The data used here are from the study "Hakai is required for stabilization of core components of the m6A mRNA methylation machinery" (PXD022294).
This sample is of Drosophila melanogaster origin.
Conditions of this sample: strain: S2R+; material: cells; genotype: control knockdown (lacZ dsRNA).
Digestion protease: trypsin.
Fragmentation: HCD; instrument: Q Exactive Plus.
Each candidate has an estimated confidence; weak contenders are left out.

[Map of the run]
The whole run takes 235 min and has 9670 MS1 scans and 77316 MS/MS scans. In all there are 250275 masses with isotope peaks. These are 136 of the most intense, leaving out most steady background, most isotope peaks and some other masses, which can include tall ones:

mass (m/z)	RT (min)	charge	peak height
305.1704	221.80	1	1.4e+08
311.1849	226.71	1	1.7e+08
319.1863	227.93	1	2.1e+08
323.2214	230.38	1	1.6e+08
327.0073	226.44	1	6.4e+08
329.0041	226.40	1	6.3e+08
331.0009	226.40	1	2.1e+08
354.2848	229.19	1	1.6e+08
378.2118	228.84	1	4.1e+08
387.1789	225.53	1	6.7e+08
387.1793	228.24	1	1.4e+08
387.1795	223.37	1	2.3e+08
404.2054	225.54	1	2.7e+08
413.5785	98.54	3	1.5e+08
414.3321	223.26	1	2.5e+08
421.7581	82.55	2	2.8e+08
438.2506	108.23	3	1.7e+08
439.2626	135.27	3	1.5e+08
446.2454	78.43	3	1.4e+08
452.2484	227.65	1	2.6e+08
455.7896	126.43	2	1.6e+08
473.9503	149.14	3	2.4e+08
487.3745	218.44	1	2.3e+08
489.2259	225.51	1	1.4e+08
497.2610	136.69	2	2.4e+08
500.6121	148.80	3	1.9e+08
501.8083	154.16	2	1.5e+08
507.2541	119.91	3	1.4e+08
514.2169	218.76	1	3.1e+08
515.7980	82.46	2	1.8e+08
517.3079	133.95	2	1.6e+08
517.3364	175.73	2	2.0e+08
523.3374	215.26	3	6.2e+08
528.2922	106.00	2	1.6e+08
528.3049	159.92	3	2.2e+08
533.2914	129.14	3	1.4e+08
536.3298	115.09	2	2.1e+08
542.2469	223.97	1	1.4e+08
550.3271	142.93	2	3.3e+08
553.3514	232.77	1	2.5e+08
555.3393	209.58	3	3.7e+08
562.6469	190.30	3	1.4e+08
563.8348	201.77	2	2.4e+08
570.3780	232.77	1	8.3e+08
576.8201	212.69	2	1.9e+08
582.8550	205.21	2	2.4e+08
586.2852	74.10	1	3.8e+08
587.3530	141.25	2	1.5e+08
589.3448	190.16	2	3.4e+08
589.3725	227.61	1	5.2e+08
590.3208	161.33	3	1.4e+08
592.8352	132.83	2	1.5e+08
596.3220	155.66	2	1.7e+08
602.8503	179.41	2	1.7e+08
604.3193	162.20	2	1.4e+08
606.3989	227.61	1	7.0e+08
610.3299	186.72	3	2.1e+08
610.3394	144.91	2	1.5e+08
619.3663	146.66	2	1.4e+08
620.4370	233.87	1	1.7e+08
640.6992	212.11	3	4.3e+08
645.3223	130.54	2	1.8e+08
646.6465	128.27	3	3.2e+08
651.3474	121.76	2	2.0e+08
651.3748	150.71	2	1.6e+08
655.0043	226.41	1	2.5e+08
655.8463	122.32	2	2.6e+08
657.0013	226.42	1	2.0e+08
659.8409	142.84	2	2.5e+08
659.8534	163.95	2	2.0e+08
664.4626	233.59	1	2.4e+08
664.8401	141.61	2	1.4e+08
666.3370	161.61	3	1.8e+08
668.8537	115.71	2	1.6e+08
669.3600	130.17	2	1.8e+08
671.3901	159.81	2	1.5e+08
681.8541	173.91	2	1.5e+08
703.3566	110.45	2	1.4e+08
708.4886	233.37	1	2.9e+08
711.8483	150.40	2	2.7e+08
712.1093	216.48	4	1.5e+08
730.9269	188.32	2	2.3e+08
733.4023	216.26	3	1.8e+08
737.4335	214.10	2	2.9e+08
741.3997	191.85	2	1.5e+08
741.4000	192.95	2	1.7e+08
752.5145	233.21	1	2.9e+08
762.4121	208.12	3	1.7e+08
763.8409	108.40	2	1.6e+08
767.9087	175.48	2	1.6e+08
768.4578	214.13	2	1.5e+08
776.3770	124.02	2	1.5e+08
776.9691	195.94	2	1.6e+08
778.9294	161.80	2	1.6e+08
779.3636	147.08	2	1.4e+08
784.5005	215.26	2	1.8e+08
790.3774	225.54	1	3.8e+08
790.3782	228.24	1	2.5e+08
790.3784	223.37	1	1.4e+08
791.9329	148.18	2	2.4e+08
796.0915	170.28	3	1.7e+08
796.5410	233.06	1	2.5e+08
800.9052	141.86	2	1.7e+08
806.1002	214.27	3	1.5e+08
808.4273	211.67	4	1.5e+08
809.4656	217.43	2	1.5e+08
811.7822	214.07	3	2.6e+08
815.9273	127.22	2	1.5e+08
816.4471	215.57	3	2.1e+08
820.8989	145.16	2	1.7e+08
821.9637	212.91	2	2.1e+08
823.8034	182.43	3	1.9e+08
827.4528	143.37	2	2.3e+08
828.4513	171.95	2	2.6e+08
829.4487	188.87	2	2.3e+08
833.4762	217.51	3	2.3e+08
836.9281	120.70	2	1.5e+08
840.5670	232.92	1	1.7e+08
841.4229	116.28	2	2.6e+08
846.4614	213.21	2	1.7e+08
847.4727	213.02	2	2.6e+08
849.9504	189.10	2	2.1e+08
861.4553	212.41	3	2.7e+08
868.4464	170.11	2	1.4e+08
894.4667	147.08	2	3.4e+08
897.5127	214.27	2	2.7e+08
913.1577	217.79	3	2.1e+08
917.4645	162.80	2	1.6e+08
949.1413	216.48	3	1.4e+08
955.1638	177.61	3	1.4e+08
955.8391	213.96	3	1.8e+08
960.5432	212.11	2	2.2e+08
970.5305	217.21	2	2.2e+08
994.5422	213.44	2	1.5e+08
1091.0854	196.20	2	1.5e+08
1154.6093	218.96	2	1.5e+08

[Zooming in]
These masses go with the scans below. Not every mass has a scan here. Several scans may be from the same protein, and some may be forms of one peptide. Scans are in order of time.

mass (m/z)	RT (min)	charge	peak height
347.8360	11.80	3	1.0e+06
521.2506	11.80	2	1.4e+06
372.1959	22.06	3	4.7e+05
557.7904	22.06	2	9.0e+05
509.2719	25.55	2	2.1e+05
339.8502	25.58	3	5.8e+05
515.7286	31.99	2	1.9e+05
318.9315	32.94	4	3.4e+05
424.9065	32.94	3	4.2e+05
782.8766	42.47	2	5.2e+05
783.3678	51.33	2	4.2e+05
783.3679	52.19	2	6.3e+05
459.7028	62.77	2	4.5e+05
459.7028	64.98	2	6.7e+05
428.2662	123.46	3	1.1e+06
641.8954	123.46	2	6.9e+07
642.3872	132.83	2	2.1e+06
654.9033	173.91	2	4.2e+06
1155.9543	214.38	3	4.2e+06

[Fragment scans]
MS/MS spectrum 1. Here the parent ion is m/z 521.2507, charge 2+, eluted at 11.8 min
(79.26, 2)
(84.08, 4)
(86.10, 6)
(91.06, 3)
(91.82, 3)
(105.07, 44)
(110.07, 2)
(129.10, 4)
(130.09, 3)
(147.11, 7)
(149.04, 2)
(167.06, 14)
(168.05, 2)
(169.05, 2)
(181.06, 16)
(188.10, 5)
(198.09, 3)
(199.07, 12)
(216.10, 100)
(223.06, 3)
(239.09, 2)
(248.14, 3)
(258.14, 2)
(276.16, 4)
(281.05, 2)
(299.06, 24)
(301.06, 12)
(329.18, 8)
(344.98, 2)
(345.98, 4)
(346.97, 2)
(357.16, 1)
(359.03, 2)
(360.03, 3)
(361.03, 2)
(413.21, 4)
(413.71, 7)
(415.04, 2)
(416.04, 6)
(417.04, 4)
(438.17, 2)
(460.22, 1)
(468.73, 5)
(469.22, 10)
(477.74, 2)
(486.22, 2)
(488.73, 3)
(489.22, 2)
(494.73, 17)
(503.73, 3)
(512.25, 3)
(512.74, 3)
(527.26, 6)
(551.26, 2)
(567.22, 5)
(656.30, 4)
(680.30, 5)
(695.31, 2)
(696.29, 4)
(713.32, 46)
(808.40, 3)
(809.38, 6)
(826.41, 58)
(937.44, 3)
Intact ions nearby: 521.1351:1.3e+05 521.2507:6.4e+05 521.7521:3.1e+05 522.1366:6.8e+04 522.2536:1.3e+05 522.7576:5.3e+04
Possible identities:
1) SQLGENHEK, 99%
Source protein: Protein clueless (clu, A1ZAB5)
Explained peaks:
147.11  y1+
276.16  y2+
413.21  y3+
527.26  y4+
656.30  y5+
713.32  y6+
357.16  y6++
826.41  y7+
413.71  y7++
477.74  y8++
216.10  b2+
329.18  b3+
129.10  y1-H2O+
130.09  y1-NH3+
258.14  y2-H2O+
695.31  y6-H2O+
696.29  y6-NH3+
808.40  y7-H2O+
809.38  y7-NH3+
937.44  y8-NH3+
468.73  y8-H2O++
469.22  y8-NH3++
198.09  b2-H2O+
199.07  b2-NH3+
188.10  a2+
512.25  p-H2O++
512.74  p-NH3++
438.17  internal GENH
84.08  immonium K-NH3
86.10  immonium L/I
110.07  immonium H

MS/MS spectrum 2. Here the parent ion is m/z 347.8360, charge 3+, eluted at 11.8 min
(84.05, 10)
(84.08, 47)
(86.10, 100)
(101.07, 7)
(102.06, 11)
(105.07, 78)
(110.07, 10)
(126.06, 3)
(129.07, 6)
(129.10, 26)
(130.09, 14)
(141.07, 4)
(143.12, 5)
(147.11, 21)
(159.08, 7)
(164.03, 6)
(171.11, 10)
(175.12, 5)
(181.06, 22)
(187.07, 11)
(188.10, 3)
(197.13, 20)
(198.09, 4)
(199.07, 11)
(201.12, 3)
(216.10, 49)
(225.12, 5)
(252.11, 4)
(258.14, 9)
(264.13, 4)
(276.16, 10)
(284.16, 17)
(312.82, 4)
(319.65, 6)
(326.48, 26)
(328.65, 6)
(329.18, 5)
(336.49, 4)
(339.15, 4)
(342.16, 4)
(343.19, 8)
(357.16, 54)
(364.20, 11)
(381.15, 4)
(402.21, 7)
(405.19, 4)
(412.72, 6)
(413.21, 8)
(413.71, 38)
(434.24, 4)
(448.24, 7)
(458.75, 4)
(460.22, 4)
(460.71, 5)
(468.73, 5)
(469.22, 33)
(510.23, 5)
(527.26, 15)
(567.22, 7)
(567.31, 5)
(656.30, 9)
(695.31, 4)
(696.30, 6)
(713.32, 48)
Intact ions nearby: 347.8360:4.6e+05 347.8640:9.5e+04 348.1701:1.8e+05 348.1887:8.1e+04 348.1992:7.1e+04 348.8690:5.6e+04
Same neutral mass as scan 1, in a different charge state and at about the same time. Shared peaks include scan 1's y1+, y2+, y3+, y4+, y5+, y6+, y6++ and y7++.
Possible identities:
1) SQLGENHEK, 99%
Source protein: Protein clueless (clu, A1ZAB5)
Explained peaks:
147.11  y1+
276.16  y2+
413.21  y3+
527.26  y4+
264.13  y4++
656.30  y5+
328.65  y5++
713.32  y6+
357.16  y6++
413.71  y7++
216.10  b2+
329.18  b3+
129.10  y1-H2O+
130.09  y1-NH3+
258.14  y2-H2O+
510.23  y4-NH3+
319.65  y5-H2O++
695.31  y6-H2O+
696.30  y6-NH3+
405.19  y7-NH3++
468.73  y8-H2O++
469.22  y8-NH3++
198.09  b2-H2O+
199.07  b2-NH3+
188.10  a2+
342.16  p-NH3+++
143.12  internal LG-CO
159.08  internal GE-CO
171.11  internal LG
187.07  internal GE
252.11  internal NH
381.15  internal ENH
84.05  immonium E-H2O
84.08  immonium K-NH3
86.10  immonium L/I
101.07  immonium Q
102.06  immonium E
110.07  immonium H

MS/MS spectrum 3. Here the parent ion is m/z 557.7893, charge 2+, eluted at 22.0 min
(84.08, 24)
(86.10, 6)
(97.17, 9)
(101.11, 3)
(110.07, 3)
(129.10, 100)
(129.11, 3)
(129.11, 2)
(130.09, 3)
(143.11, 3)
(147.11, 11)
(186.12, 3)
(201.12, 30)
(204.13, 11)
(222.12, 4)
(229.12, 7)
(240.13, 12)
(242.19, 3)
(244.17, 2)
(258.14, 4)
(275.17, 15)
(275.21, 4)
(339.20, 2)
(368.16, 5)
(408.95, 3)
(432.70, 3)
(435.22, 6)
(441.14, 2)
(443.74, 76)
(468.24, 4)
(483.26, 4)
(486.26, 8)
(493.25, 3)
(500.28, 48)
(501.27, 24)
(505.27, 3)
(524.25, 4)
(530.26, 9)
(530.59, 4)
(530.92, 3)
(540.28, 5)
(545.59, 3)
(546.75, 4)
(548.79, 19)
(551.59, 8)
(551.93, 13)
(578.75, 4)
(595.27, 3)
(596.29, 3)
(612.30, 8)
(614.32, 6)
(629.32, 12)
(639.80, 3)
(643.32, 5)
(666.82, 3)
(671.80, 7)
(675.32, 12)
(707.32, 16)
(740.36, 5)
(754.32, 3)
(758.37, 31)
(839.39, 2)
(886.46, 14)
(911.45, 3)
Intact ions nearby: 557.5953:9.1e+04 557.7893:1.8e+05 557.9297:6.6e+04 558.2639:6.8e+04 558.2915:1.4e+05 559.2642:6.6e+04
Possible identities:
1) DIKEQPEAGK, 99%
Source protein: Protein clueless (clu, A1ZAB5)
Explained peaks:
147.11  y1+
204.13  y2+
275.17  y3+
501.27  y5+
629.32  y6+
758.37  y7+
886.46  y8+
443.74  y8++
500.28  y9++
229.12  b2+
486.26  b4+
614.32  b5+
911.45  b8+
129.10  y1-H2O+
130.09  y1-NH3+
186.12  y2-H2O+
258.14  y3-NH3+
483.26  y5-H2O+
612.30  y6-NH3+
740.36  y7-H2O+
435.22  y8-NH3++
339.20  b3-H2O+
468.24  b4-H2O+
201.12  a2+
548.79  p-H2O++
242.19  internal IK
84.08  immonium K-NH3
86.10  immonium L/I
101.11  immonium K

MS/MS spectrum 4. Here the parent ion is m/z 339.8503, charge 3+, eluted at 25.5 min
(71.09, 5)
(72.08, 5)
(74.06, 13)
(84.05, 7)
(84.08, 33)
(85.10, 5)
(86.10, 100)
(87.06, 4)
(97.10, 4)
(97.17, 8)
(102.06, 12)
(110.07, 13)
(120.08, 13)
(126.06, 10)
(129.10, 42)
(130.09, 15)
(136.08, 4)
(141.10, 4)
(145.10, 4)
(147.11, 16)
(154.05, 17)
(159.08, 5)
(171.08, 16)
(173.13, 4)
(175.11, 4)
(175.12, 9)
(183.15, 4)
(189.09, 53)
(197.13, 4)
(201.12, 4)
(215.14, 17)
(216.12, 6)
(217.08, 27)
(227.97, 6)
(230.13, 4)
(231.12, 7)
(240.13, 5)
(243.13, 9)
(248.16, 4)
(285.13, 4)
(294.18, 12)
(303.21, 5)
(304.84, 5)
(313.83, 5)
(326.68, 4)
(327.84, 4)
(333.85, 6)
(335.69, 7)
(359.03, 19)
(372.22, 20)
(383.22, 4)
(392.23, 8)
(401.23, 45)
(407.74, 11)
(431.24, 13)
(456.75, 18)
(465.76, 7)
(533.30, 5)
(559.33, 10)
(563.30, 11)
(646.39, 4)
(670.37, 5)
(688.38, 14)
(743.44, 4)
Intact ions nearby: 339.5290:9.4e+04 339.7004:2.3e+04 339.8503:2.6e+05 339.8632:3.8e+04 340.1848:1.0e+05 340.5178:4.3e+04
Possible identities:
1) SEIEKHFK, 99%
Source protein: Protein clueless (clu, A1ZAB5)
Explained peaks:
147.11  y1+
74.06  y1++
294.18  y2+
431.24  y3+
216.12  y3++
559.33  y4+
688.38  y5+
401.23  y6++
465.76  y7++
217.08  b2+
129.10  y1-H2O+
130.09  y1-NH3+
670.37  y5-H2O+
335.69  y5-H2O++
392.23  y6-H2O++
456.75  y7-H2O++
189.09  a2+
333.85  p-H2O+++
215.14  internal EI-CO
243.13  internal EI
285.13  internal HF
84.05  immonium E-H2O
84.08  immonium K-NH3
86.10  immonium L/I
102.06  immonium E
110.07  immonium H
120.08  immonium F

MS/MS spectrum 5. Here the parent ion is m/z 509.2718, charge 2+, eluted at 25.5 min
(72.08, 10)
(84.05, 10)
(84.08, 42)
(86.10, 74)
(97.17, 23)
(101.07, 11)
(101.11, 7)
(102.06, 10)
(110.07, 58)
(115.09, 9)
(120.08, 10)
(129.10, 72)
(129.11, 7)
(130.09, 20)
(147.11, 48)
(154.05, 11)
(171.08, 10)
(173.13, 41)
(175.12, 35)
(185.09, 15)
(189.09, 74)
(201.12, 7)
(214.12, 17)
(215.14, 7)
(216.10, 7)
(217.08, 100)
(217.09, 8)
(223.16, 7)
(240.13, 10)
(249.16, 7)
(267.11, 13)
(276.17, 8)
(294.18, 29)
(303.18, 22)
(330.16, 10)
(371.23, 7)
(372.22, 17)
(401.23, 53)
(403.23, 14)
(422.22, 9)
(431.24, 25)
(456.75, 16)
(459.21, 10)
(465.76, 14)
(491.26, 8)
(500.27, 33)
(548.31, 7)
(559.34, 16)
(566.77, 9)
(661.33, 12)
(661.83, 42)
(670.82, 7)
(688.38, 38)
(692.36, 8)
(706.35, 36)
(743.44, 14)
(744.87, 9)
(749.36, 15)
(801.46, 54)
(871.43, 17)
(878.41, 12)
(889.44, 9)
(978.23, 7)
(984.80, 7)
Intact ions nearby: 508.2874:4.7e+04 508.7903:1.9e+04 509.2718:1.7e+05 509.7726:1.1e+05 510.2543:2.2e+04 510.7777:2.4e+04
The same neutral mass as scan 4, at another charge and at about the same time. Recurring here: scan 4's b2+, y1+, y2+, y3+, y4+, y5+, y6++ and y7++.
Possible identities:
1) SEIEKHFK, 99%
Source protein: Protein clueless (clu, A1ZAB5)
Explained peaks:
147.11  y1+
294.18  y2+
431.24  y3+
559.34  y4+
688.38  y5+
801.46  y6+
401.23  y6++
465.76  y7++
217.08  b2+
330.16  b3+
459.21  b4+
871.43  b7+
129.10  y1-H2O+
130.09  y1-NH3+
276.17  y2-H2O+
456.75  y7-H2O++
706.35  b6-H2O+
189.09  a2+
500.27  p-H2O++
371.23  internal IEK
84.05  immonium E-H2O
84.08  immonium K-NH3
86.10  immonium L/I
101.11  immonium K
102.06  immonium E
110.07  immonium H
120.08  immonium F

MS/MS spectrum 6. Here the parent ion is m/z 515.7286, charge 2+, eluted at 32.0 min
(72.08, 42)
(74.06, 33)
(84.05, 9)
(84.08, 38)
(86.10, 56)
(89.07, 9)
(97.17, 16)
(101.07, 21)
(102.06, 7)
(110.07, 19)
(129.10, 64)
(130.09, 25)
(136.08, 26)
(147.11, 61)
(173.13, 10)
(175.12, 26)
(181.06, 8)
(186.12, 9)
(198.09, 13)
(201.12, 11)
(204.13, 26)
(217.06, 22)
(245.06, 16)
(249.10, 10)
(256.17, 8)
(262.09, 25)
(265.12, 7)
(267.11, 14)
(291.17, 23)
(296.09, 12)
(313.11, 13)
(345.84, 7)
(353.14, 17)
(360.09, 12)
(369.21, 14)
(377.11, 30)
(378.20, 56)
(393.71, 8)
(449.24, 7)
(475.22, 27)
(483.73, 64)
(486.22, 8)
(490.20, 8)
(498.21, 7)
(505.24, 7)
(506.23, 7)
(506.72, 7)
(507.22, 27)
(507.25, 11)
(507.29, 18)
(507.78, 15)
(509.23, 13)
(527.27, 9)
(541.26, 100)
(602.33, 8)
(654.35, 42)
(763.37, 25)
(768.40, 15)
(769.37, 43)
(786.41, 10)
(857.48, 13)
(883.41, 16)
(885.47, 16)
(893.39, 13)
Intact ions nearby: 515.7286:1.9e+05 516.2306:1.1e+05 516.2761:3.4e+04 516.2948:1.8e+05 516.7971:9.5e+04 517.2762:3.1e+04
Possible identities:
1) M[Oxidation]NDIYSSGK, 99%
Source protein: Protein clueless (clu, A1ZAB5)
Explained peaks:
147.11  y1+
204.13  y2+
291.17  y3+
378.20  y4+
541.26  y5+
654.35  y6+
769.37  y7+
883.41  y8+
262.09  b2+
377.11  b3+
490.20  b4+
129.10  y1-H2O+
130.09  y1-NH3+
186.12  y2-H2O+
198.09  b2-CH4SO+
245.06  b2-NH3+
313.11  b3-CH4SO+
360.09  b3-NH3+
483.73  p-CH4SO++
506.72  p-H2O++
507.22  p-NH3++
84.08  immonium K-NH3
86.10  immonium L/I
136.08  immonium Y

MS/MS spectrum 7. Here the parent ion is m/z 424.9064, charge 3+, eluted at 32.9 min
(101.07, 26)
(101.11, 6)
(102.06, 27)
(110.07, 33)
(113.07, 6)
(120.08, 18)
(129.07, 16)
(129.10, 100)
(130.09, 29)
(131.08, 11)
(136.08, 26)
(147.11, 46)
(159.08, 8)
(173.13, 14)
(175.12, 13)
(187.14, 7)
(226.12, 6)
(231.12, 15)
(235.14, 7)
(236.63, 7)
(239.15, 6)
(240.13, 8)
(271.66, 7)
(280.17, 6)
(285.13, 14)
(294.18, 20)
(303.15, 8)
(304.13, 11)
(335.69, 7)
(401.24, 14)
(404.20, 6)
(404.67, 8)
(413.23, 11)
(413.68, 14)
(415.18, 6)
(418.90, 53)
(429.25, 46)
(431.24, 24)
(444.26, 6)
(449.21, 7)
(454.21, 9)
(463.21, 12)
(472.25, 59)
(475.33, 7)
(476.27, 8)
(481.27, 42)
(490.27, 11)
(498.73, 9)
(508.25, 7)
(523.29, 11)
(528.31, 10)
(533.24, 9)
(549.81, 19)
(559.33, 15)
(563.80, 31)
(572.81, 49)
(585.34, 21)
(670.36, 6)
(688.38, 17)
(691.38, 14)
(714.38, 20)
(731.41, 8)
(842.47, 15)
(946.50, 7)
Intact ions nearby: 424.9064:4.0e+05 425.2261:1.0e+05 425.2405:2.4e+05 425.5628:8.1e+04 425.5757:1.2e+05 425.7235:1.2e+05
Relative to scan 4, the neutral mass is about 255.17 Da heavier. Recurring here: that scan's y1+, y2+, y3+, y4+, y5+ and y6++. Moved by the same mass: that scan's b2+ to 472.25 (b4+ here).
Possible identities:
1) VRSEIEKHFK, 99%
Source protein: Protein clueless (clu, A1ZAB5)
Explained peaks:
147.11  y1+
294.18  y2+
431.24  y3+
559.33  y4+
280.17  y4++
688.38  y5+
401.24  y6++
472.25  b4+
236.63  b4++
585.34  b5+
714.38  b6+
842.47  b7+
490.27  b8++
563.80  b9++
129.10  y1-H2O+
130.09  y1-NH3+
271.66  y4-NH3++
670.36  y5-H2O+
335.69  y5-H2O++
239.15  b2-NH3+
120.08  b2-NH3++
413.23  b7-NH3++
481.27  b8-H2O++
444.26  a4+
418.90  p-H2O+++
285.13  internal HF
101.11  immonium K
102.06  immonium E
110.07  immonium H

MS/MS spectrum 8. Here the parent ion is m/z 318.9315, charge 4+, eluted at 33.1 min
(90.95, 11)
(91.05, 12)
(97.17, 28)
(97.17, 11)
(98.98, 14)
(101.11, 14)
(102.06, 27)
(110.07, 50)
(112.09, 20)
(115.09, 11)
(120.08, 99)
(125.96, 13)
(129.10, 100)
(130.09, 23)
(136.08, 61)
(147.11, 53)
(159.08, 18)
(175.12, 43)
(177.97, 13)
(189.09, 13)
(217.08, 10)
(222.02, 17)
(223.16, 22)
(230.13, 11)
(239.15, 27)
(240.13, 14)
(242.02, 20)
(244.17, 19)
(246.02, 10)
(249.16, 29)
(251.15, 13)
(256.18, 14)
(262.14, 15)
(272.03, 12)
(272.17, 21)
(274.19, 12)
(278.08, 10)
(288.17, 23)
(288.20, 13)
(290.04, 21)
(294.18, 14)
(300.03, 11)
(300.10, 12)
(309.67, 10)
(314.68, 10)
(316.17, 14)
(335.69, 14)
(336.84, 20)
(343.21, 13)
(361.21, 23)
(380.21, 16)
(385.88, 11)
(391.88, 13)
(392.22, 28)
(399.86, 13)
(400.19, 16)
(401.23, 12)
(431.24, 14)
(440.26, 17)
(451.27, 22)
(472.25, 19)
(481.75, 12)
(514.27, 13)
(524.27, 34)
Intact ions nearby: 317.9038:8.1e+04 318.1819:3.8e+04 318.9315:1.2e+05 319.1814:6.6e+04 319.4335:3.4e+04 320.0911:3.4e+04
The same neutral mass as scan 7, at another charge and at about the same time. Recurring here: scan 7's b4+, y1+, y2+, y3+ and y6++.
Possible identities:
1) VRSEIEKHFK, 99%
Source protein: Protein clueless (clu, A1ZAB5)
Explained peaks:
147.11  y1+
294.18  y2+
431.24  y3+
230.13  y5+++
401.23  y6++
391.88  y9+++
256.18  b2+
343.21  b3+
472.25  b4+
129.10  y1-H2O+
130.09  y1-NH3+
335.69  y5-H2O++
239.15  b2-NH3+
120.08  b2-NH3++
314.68  p-NH3++++
101.11  immonium K
102.06  immonium E
110.07  immonium H
112.09  immonium R-NH3

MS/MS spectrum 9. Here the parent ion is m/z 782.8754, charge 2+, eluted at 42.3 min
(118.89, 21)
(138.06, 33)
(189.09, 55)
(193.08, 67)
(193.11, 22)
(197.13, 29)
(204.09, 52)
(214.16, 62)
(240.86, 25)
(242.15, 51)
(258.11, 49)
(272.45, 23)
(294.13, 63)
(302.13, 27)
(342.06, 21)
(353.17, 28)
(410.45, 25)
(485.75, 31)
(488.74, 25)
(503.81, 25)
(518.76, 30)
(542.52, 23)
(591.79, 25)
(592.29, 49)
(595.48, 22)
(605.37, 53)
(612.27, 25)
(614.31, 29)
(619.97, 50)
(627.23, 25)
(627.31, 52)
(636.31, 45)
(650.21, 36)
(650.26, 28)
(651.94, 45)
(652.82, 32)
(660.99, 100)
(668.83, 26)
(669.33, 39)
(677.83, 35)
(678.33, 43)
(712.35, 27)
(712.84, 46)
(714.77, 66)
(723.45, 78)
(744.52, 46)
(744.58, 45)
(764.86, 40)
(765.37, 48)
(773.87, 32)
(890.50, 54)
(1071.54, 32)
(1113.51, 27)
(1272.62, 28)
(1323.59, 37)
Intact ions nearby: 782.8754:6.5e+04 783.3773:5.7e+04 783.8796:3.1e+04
Possible identities:
1) QLTNGDKAAATEATSS, 65%
Source protein: Protein clueless (clu, A1ZAB5), if the peptide is right
Explained peaks:
193.08  y2+
294.13  y3+
1323.59  y14+
242.15  b2+
485.75  b10++
1071.54  b11+
636.31  b13++
612.27  b6-NH3+
591.79  b12-H2O++
627.31  b13-H2O++
677.83  b14-H2O++
678.33  b14-NH3++
214.16  a2+
773.87  p-H2O++
302.13  internal ATE

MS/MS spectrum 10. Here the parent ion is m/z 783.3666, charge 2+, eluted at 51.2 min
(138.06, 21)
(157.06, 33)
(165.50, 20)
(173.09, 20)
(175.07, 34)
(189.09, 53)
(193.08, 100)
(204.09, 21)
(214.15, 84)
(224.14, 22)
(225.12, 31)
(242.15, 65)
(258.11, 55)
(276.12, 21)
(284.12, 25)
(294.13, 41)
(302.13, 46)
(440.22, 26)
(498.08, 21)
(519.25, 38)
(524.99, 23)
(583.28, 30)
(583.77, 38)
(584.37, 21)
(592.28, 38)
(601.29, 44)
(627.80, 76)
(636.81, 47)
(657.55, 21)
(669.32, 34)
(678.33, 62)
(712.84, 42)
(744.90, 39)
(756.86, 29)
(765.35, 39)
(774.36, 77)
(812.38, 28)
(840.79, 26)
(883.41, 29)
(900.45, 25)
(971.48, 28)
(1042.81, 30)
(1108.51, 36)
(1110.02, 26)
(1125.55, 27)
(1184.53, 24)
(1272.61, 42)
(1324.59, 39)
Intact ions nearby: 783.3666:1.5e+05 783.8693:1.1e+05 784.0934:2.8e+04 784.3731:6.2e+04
Possible identities:
1) QLTN[Deamidated]GDKAAATEATSS, 90%
Source protein: Protein clueless (clu, A1ZAB5)
Explained peaks:
193.08  y2+
294.13  y3+
1108.51  y12+
1324.59  y14+
242.15  b2+
900.45  b9+
971.48  b10+
601.29  b12++
1272.61  b13+
636.81  b13++
175.07  y2-H2O+
276.12  y3-H2O+
224.14  b2-H2O+
225.12  b2-NH3+
440.22  b4-H2O+
812.38  b8-NH3+
883.41  b9-NH3+
1184.53  b12-NH3+
592.28  b12-H2O++
627.80  b13-H2O++
678.33  b14-H2O++
214.15  a2+
774.36  p-H2O++
173.09  internal AT
189.09  internal TS
284.12  internal ATE-H2O
302.13  internal ATE

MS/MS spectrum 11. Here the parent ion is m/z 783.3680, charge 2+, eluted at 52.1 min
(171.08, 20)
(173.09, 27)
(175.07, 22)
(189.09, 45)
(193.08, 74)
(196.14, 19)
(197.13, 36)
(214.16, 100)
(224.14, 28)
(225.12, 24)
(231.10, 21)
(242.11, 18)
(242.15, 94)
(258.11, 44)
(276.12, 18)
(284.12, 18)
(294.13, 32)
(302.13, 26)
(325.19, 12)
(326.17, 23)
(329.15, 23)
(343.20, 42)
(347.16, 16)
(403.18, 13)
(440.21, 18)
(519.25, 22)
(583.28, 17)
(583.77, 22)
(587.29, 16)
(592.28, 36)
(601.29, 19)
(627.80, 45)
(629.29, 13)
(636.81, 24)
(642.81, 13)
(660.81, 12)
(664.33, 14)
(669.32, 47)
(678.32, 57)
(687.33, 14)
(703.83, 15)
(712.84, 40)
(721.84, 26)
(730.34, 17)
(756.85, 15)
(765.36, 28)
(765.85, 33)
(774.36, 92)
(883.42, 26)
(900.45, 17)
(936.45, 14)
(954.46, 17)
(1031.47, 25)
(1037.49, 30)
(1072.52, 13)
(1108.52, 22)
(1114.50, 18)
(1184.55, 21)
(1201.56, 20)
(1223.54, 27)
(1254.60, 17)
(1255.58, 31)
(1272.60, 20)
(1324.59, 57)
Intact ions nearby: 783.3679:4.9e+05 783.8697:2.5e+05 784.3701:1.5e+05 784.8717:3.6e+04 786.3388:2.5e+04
Same precursor as scan 10. Shared peaks include scan 10's b9+, b12++, b13+, b13++, y2+, y3+, y12+ and y14+.
Possible identities:
1) QLTN[Deamidated]GDKAAATEATSS, 98%
Source protein: Protein clueless (clu, A1ZAB5)
Explained peaks:
193.08  y2+
294.13  y3+
1108.52  y12+
1223.54  y13+
1324.59  y14+
242.15  b2+
343.20  b3+
900.45  b9+
1072.52  b11+
1201.56  b12+
601.29  b12++
1272.60  b13+
636.81  b13++
687.33  b14++
175.07  y2-H2O+
276.12  y3-H2O+
347.16  y4-H2O+
224.14  b2-H2O+
225.12  b2-NH3+
325.19  b3-H2O+
326.17  b3-NH3+
440.21  b4-H2O+
883.42  b9-NH3+
954.46  b10-NH3+
1184.55  b12-NH3+
592.28  b12-H2O++
1254.60  b13-H2O+
1255.58  b13-NH3+
627.80  b13-H2O++
678.32  b14-H2O++
721.84  b15-H2O++
214.16  a2+
774.36  p-H2O++
171.08  internal TS-H2O
173.09  internal AT
189.09  internal TS
231.10  internal TE
284.12  internal ATE-H2O
302.13  internal ATE
403.18  internal TEAT

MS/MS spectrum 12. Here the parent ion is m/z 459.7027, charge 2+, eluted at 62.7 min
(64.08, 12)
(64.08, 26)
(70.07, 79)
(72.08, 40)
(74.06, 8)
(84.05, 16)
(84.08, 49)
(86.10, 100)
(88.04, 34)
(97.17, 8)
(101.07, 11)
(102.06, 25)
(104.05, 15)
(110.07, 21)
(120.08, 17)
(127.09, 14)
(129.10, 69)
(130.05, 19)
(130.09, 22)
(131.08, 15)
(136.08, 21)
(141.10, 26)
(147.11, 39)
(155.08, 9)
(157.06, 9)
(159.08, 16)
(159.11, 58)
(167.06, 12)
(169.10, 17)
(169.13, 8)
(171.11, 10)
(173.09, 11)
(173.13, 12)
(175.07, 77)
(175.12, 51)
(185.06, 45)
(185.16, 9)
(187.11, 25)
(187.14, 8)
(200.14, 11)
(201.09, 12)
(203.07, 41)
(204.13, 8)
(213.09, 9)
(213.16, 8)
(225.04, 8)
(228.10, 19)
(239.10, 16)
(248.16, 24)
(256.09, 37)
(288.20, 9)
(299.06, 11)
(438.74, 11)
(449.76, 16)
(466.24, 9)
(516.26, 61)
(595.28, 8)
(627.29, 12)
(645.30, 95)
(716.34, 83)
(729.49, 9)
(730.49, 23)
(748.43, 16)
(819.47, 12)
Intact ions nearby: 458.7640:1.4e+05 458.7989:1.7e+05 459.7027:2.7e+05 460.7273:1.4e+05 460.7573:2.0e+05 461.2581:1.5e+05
Possible identities:
1) DSAEC[Nethylmaleimide]LR, 99%
Source protein: Protein clueless (clu, A1ZAB5)
Explained peaks:
175.12  y1+
288.20  y2+
516.26  y3+
645.30  y4+
716.34  y5+
203.07  b2+
627.29  y4-H2O+
185.06  b2-H2O+
256.09  b3-H2O+
88.04  a1+
175.07  a2+
84.05  immonium E-H2O
86.10  immonium L/I
102.06  immonium E

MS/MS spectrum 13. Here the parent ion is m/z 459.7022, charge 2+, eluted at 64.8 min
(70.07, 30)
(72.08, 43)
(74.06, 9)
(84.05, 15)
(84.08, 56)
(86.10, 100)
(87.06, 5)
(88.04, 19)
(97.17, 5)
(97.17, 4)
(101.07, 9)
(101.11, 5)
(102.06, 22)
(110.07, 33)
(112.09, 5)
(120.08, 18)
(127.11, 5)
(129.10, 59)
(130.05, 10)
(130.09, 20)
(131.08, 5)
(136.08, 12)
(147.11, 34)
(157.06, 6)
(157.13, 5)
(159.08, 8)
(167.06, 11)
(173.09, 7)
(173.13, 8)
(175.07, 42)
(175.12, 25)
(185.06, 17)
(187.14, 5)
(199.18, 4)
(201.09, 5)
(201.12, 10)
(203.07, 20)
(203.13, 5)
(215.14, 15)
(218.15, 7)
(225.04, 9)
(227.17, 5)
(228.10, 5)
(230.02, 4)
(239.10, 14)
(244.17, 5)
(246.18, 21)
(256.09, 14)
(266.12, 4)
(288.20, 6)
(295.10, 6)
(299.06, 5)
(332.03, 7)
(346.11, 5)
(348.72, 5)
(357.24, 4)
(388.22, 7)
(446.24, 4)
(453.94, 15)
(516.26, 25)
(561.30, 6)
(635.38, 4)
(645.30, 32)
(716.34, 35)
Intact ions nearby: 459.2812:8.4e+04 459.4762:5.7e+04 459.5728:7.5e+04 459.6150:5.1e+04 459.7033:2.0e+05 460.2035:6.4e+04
The same precursor as scan 12, but 2 min later. The peaks in common include that scan's b2+, y1+, y2+, y3+, y4+ and y5+.
Possible identities:
1) DSAEC[Nethylmaleimide]LR, 98%
Source protein: Protein clueless (clu, A1ZAB5)
Explained peaks:
175.12  y1+
288.20  y2+
516.26  y3+
645.30  y4+
716.34  y5+
203.07  b2+
185.06  b2-H2O+
256.09  b3-H2O+
88.04  a1+
175.07  a2+
84.05  immonium E-H2O
86.10  immonium L/I
102.06  immonium E
112.09  immonium R-NH3

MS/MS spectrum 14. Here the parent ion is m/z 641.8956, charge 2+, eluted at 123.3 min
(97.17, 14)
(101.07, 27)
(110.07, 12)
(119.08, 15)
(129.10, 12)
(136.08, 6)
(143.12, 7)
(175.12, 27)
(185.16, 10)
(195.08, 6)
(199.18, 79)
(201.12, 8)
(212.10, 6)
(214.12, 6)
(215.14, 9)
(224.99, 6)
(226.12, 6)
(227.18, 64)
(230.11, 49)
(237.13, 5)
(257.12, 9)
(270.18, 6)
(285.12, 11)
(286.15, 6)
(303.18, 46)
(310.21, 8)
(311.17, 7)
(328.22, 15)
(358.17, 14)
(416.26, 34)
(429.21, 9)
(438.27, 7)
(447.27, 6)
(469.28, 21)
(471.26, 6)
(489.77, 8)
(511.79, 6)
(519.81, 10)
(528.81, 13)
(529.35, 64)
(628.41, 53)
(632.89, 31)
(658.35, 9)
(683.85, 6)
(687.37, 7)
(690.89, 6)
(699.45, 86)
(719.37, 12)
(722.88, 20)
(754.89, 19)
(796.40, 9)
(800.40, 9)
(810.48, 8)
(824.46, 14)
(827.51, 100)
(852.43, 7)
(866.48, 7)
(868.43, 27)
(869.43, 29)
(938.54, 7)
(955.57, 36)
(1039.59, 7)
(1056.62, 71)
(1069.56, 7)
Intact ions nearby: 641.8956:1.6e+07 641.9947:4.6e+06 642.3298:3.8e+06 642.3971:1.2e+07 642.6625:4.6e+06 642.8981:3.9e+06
Possible identities:
1) LLTQQAVLLQR, 99%
Source protein: Protein clueless (clu, A1ZAB5)
Explained peaks:
175.12  y1+
303.18  y2+
416.26  y3+
529.35  y4+
628.41  y5+
699.45  y6+
827.51  y7+
955.57  y8+
1056.62  y9+
528.81  y9++
227.18  b2+
328.22  b3+
286.15  y2-NH3+
810.48  y7-NH3+
938.54  y8-NH3+
1039.59  y9-NH3+
519.81  y9-H2O++
310.21  b3-H2O+
438.27  b4-H2O+
199.18  a2+
632.89  p-H2O++
212.10  internal TQ-H2O
215.14  internal LT
230.11  internal TQ
257.12  internal QQ
358.17  internal TQQ
429.21  internal TQQA
471.26  internal LTQQ
101.07  immonium Q

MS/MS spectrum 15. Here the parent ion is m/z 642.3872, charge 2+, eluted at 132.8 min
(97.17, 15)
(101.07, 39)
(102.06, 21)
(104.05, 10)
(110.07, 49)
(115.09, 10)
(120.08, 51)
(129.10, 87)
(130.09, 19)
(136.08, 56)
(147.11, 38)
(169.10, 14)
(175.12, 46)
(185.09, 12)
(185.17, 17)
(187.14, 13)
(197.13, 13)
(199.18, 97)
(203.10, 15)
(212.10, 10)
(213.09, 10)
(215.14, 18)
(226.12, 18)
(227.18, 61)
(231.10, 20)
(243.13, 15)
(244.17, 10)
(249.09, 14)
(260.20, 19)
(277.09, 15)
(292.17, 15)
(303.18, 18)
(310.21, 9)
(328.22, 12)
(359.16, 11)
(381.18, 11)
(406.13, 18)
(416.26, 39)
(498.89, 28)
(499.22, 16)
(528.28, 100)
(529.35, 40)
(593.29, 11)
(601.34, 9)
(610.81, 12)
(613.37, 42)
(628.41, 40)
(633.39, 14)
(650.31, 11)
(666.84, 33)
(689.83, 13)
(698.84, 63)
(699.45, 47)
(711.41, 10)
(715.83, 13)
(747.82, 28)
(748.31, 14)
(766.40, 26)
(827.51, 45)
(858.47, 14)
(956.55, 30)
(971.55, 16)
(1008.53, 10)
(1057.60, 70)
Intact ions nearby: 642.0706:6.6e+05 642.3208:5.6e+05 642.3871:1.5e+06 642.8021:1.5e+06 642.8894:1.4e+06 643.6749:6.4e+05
Relative to scan 14, this peptide measures about 0.98 Da heavier. The peaks in common include scan 14's b3+, y1+, y2+, y3+, y4+, y5+, y6+ and y7+. Shifted by that mass: scan 14's y8+ to 956.55, y9+ to 1057.60.
Possible identities:
1) LLTQ[Deamidated]QAVLLQR, 99%
Source protein: Protein clueless (clu, A1ZAB5)
Explained peaks:
175.12  y1+
303.18  y2+
416.26  y3+
529.35  y4+
628.41  y5+
699.45  y6+
827.51  y7+
956.55  y8+
1057.60  y9+
227.18  b2+
328.22  b3+
310.21  b3-H2O+
199.18  a2+
633.39  p-H2O++
359.16  internal TQ[Deamidated]Q
101.07  immonium Q

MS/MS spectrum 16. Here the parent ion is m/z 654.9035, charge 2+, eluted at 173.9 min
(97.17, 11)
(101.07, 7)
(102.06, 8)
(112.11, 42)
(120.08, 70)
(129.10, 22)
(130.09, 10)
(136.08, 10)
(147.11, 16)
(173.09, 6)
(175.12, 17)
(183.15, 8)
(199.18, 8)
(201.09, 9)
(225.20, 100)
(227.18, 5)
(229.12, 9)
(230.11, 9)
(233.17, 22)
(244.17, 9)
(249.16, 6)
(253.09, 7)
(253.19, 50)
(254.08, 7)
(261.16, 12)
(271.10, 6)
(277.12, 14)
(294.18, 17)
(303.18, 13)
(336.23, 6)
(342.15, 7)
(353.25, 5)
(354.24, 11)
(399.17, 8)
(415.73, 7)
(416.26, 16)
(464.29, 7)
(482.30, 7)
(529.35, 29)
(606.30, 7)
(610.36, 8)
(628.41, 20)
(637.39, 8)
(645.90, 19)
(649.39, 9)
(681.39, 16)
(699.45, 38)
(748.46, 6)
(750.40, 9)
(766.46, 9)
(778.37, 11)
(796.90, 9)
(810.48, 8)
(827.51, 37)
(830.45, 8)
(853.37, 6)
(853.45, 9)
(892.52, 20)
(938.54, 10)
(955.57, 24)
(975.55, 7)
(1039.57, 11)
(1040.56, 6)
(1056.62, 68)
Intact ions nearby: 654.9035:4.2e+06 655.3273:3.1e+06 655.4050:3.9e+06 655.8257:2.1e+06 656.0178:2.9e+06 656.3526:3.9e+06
Compared with scan 14, this peptide measures about 26.02 Da heavier. The peaks in common include scan 14's y2+, y3+, y4+, y5+, y6+, y7+, y8+ and y9+. Shifted by that mass: that scan's b2+ to 253.19, b3+ to 354.24.
Possible identities:
1) [Delta:H(2)C(2)]-LLTQQAVLLQR, 85%
Source protein: Protein clueless (clu, A1ZAB5)
Explained peaks:
175.12  y1+
303.18  y2+
416.26  y3+
529.35  y4+
628.41  y5+
699.45  y6+
827.51  y7+
955.57  y8+
1056.62  y9+
253.19  b2+
354.24  b3+
482.30  b4+
610.36  b5+
681.39  b6+
810.48  y7-NH3+
938.54  y8-NH3+
336.23  b3-H2O+
464.29  b4-H2O+
112.11  a1+
225.20  a2+
645.90  p-H2O++
199.18  internal LL-CO
227.18  internal LL
230.11  internal TQ
101.07  immonium Q

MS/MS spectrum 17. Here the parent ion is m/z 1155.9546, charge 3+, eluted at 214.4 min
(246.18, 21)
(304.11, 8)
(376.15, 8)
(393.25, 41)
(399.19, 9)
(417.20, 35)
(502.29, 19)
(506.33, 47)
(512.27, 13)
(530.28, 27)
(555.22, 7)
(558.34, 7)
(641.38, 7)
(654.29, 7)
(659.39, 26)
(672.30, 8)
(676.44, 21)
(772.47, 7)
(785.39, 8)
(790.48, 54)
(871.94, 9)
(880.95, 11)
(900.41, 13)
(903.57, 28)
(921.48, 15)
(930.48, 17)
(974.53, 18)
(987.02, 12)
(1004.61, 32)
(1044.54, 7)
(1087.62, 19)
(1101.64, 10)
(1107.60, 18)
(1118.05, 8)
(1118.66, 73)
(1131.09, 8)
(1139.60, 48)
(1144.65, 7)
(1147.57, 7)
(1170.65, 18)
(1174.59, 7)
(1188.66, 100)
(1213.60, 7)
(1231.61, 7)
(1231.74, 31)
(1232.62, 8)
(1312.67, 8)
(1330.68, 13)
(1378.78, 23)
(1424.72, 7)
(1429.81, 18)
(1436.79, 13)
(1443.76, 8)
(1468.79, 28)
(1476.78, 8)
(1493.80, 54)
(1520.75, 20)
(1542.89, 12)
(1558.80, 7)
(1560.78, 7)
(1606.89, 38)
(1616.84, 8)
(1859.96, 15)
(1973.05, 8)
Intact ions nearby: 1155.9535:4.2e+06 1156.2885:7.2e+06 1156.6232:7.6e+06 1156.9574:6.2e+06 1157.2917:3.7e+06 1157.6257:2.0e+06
Possible identities:
1) LTSDLPPIHITPPSM[Oxidation]GSVLDM[Oxidation]LNTINGILFVK, 99%
Source protein: Protein clueless (clu, A1ZAB5)
Explained peaks:
246.18  y2+
393.25  y3+
506.33  y4+
676.44  y6+
790.48  y7+
903.57  y8+
1004.61  y9+
1118.66  y10+
1231.74  y11+
1378.78  y12+
1493.80  y13+
1606.89  y14+
1139.60  y21++
1468.79  y27++
417.20  b4+
530.28  b5+
974.53  b9+
1087.62  b10+
1188.66  b11+
1616.84  b15+
880.95  b17++
1859.96  b18+
930.48  b18++
1973.05  b19+
987.02  b19++
1044.54  b20++
1118.05  b21++
1174.59  b22++
1231.61  b23++
1429.81  y13-CH4SO+
1476.78  y13-NH3+
1542.89  y14-CH4SO+
1107.60  y21-CH4SO++
1131.09  y21-NH3++
1436.79  y27-CH4SO++
399.19  b4-H2O+
512.27  b5-H2O+
1170.65  b11-H2O+
871.94  b17-H2O++
921.48  b18-H2O++
502.29  a5+
304.11  internal TSD
376.15  internal LDM[Oxidation]
558.34  internal PPIHI
659.39  internal PPIHIT

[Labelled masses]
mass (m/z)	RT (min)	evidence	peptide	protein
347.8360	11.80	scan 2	SQLGENHEK	clu
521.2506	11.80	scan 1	SQLGENHEK	clu
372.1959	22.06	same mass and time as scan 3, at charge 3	DIKEQPEAGK	clu
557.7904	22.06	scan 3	DIKEQPEAGK	clu
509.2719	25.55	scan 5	SEIEKHFK	clu
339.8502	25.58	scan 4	SEIEKHFK	clu
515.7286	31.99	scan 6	M[Oxidation]NDIYSSGK	clu
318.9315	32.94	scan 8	VRSEIEKHFK	clu
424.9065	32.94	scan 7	VRSEIEKHFK	clu
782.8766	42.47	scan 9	QLTNGDKAAATEATSS (uncertain)	clu, if the peptide is right
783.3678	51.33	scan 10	QLTN[Deamidated]GDKAAATEATSS	clu
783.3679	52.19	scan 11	QLTN[Deamidated]GDKAAATEATSS	clu
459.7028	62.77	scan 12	DSAEC[Nethylmaleimide]LR	clu
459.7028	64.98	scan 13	DSAEC[Nethylmaleimide]LR	clu
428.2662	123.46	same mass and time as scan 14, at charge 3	LLTQQAVLLQR	clu
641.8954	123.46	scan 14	LLTQQAVLLQR	clu
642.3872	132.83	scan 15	LLTQ[Deamidated]QAVLLQR	clu
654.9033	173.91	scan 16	[Delta:H(2)C(2)]-LLTQQAVLLQR	clu
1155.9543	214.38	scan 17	LTSDLPPIHITPPSM[Oxidation]GSVLDM[Oxidation]LNTINGILFVK	clu

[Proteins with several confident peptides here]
- Scans 1, 2, 3, 4, 5, 6, 7, 8, 10, 11, 12, 13, 14, 15, 16 and 17: 9 peptides of Protein clueless (clu, A1ZAB5). These scans cover residues 1303-1311, 1314-1331, 1333-1373, 1382-1391 and 1423-1448 of its 1448 residues. Scan 9 may belong here too.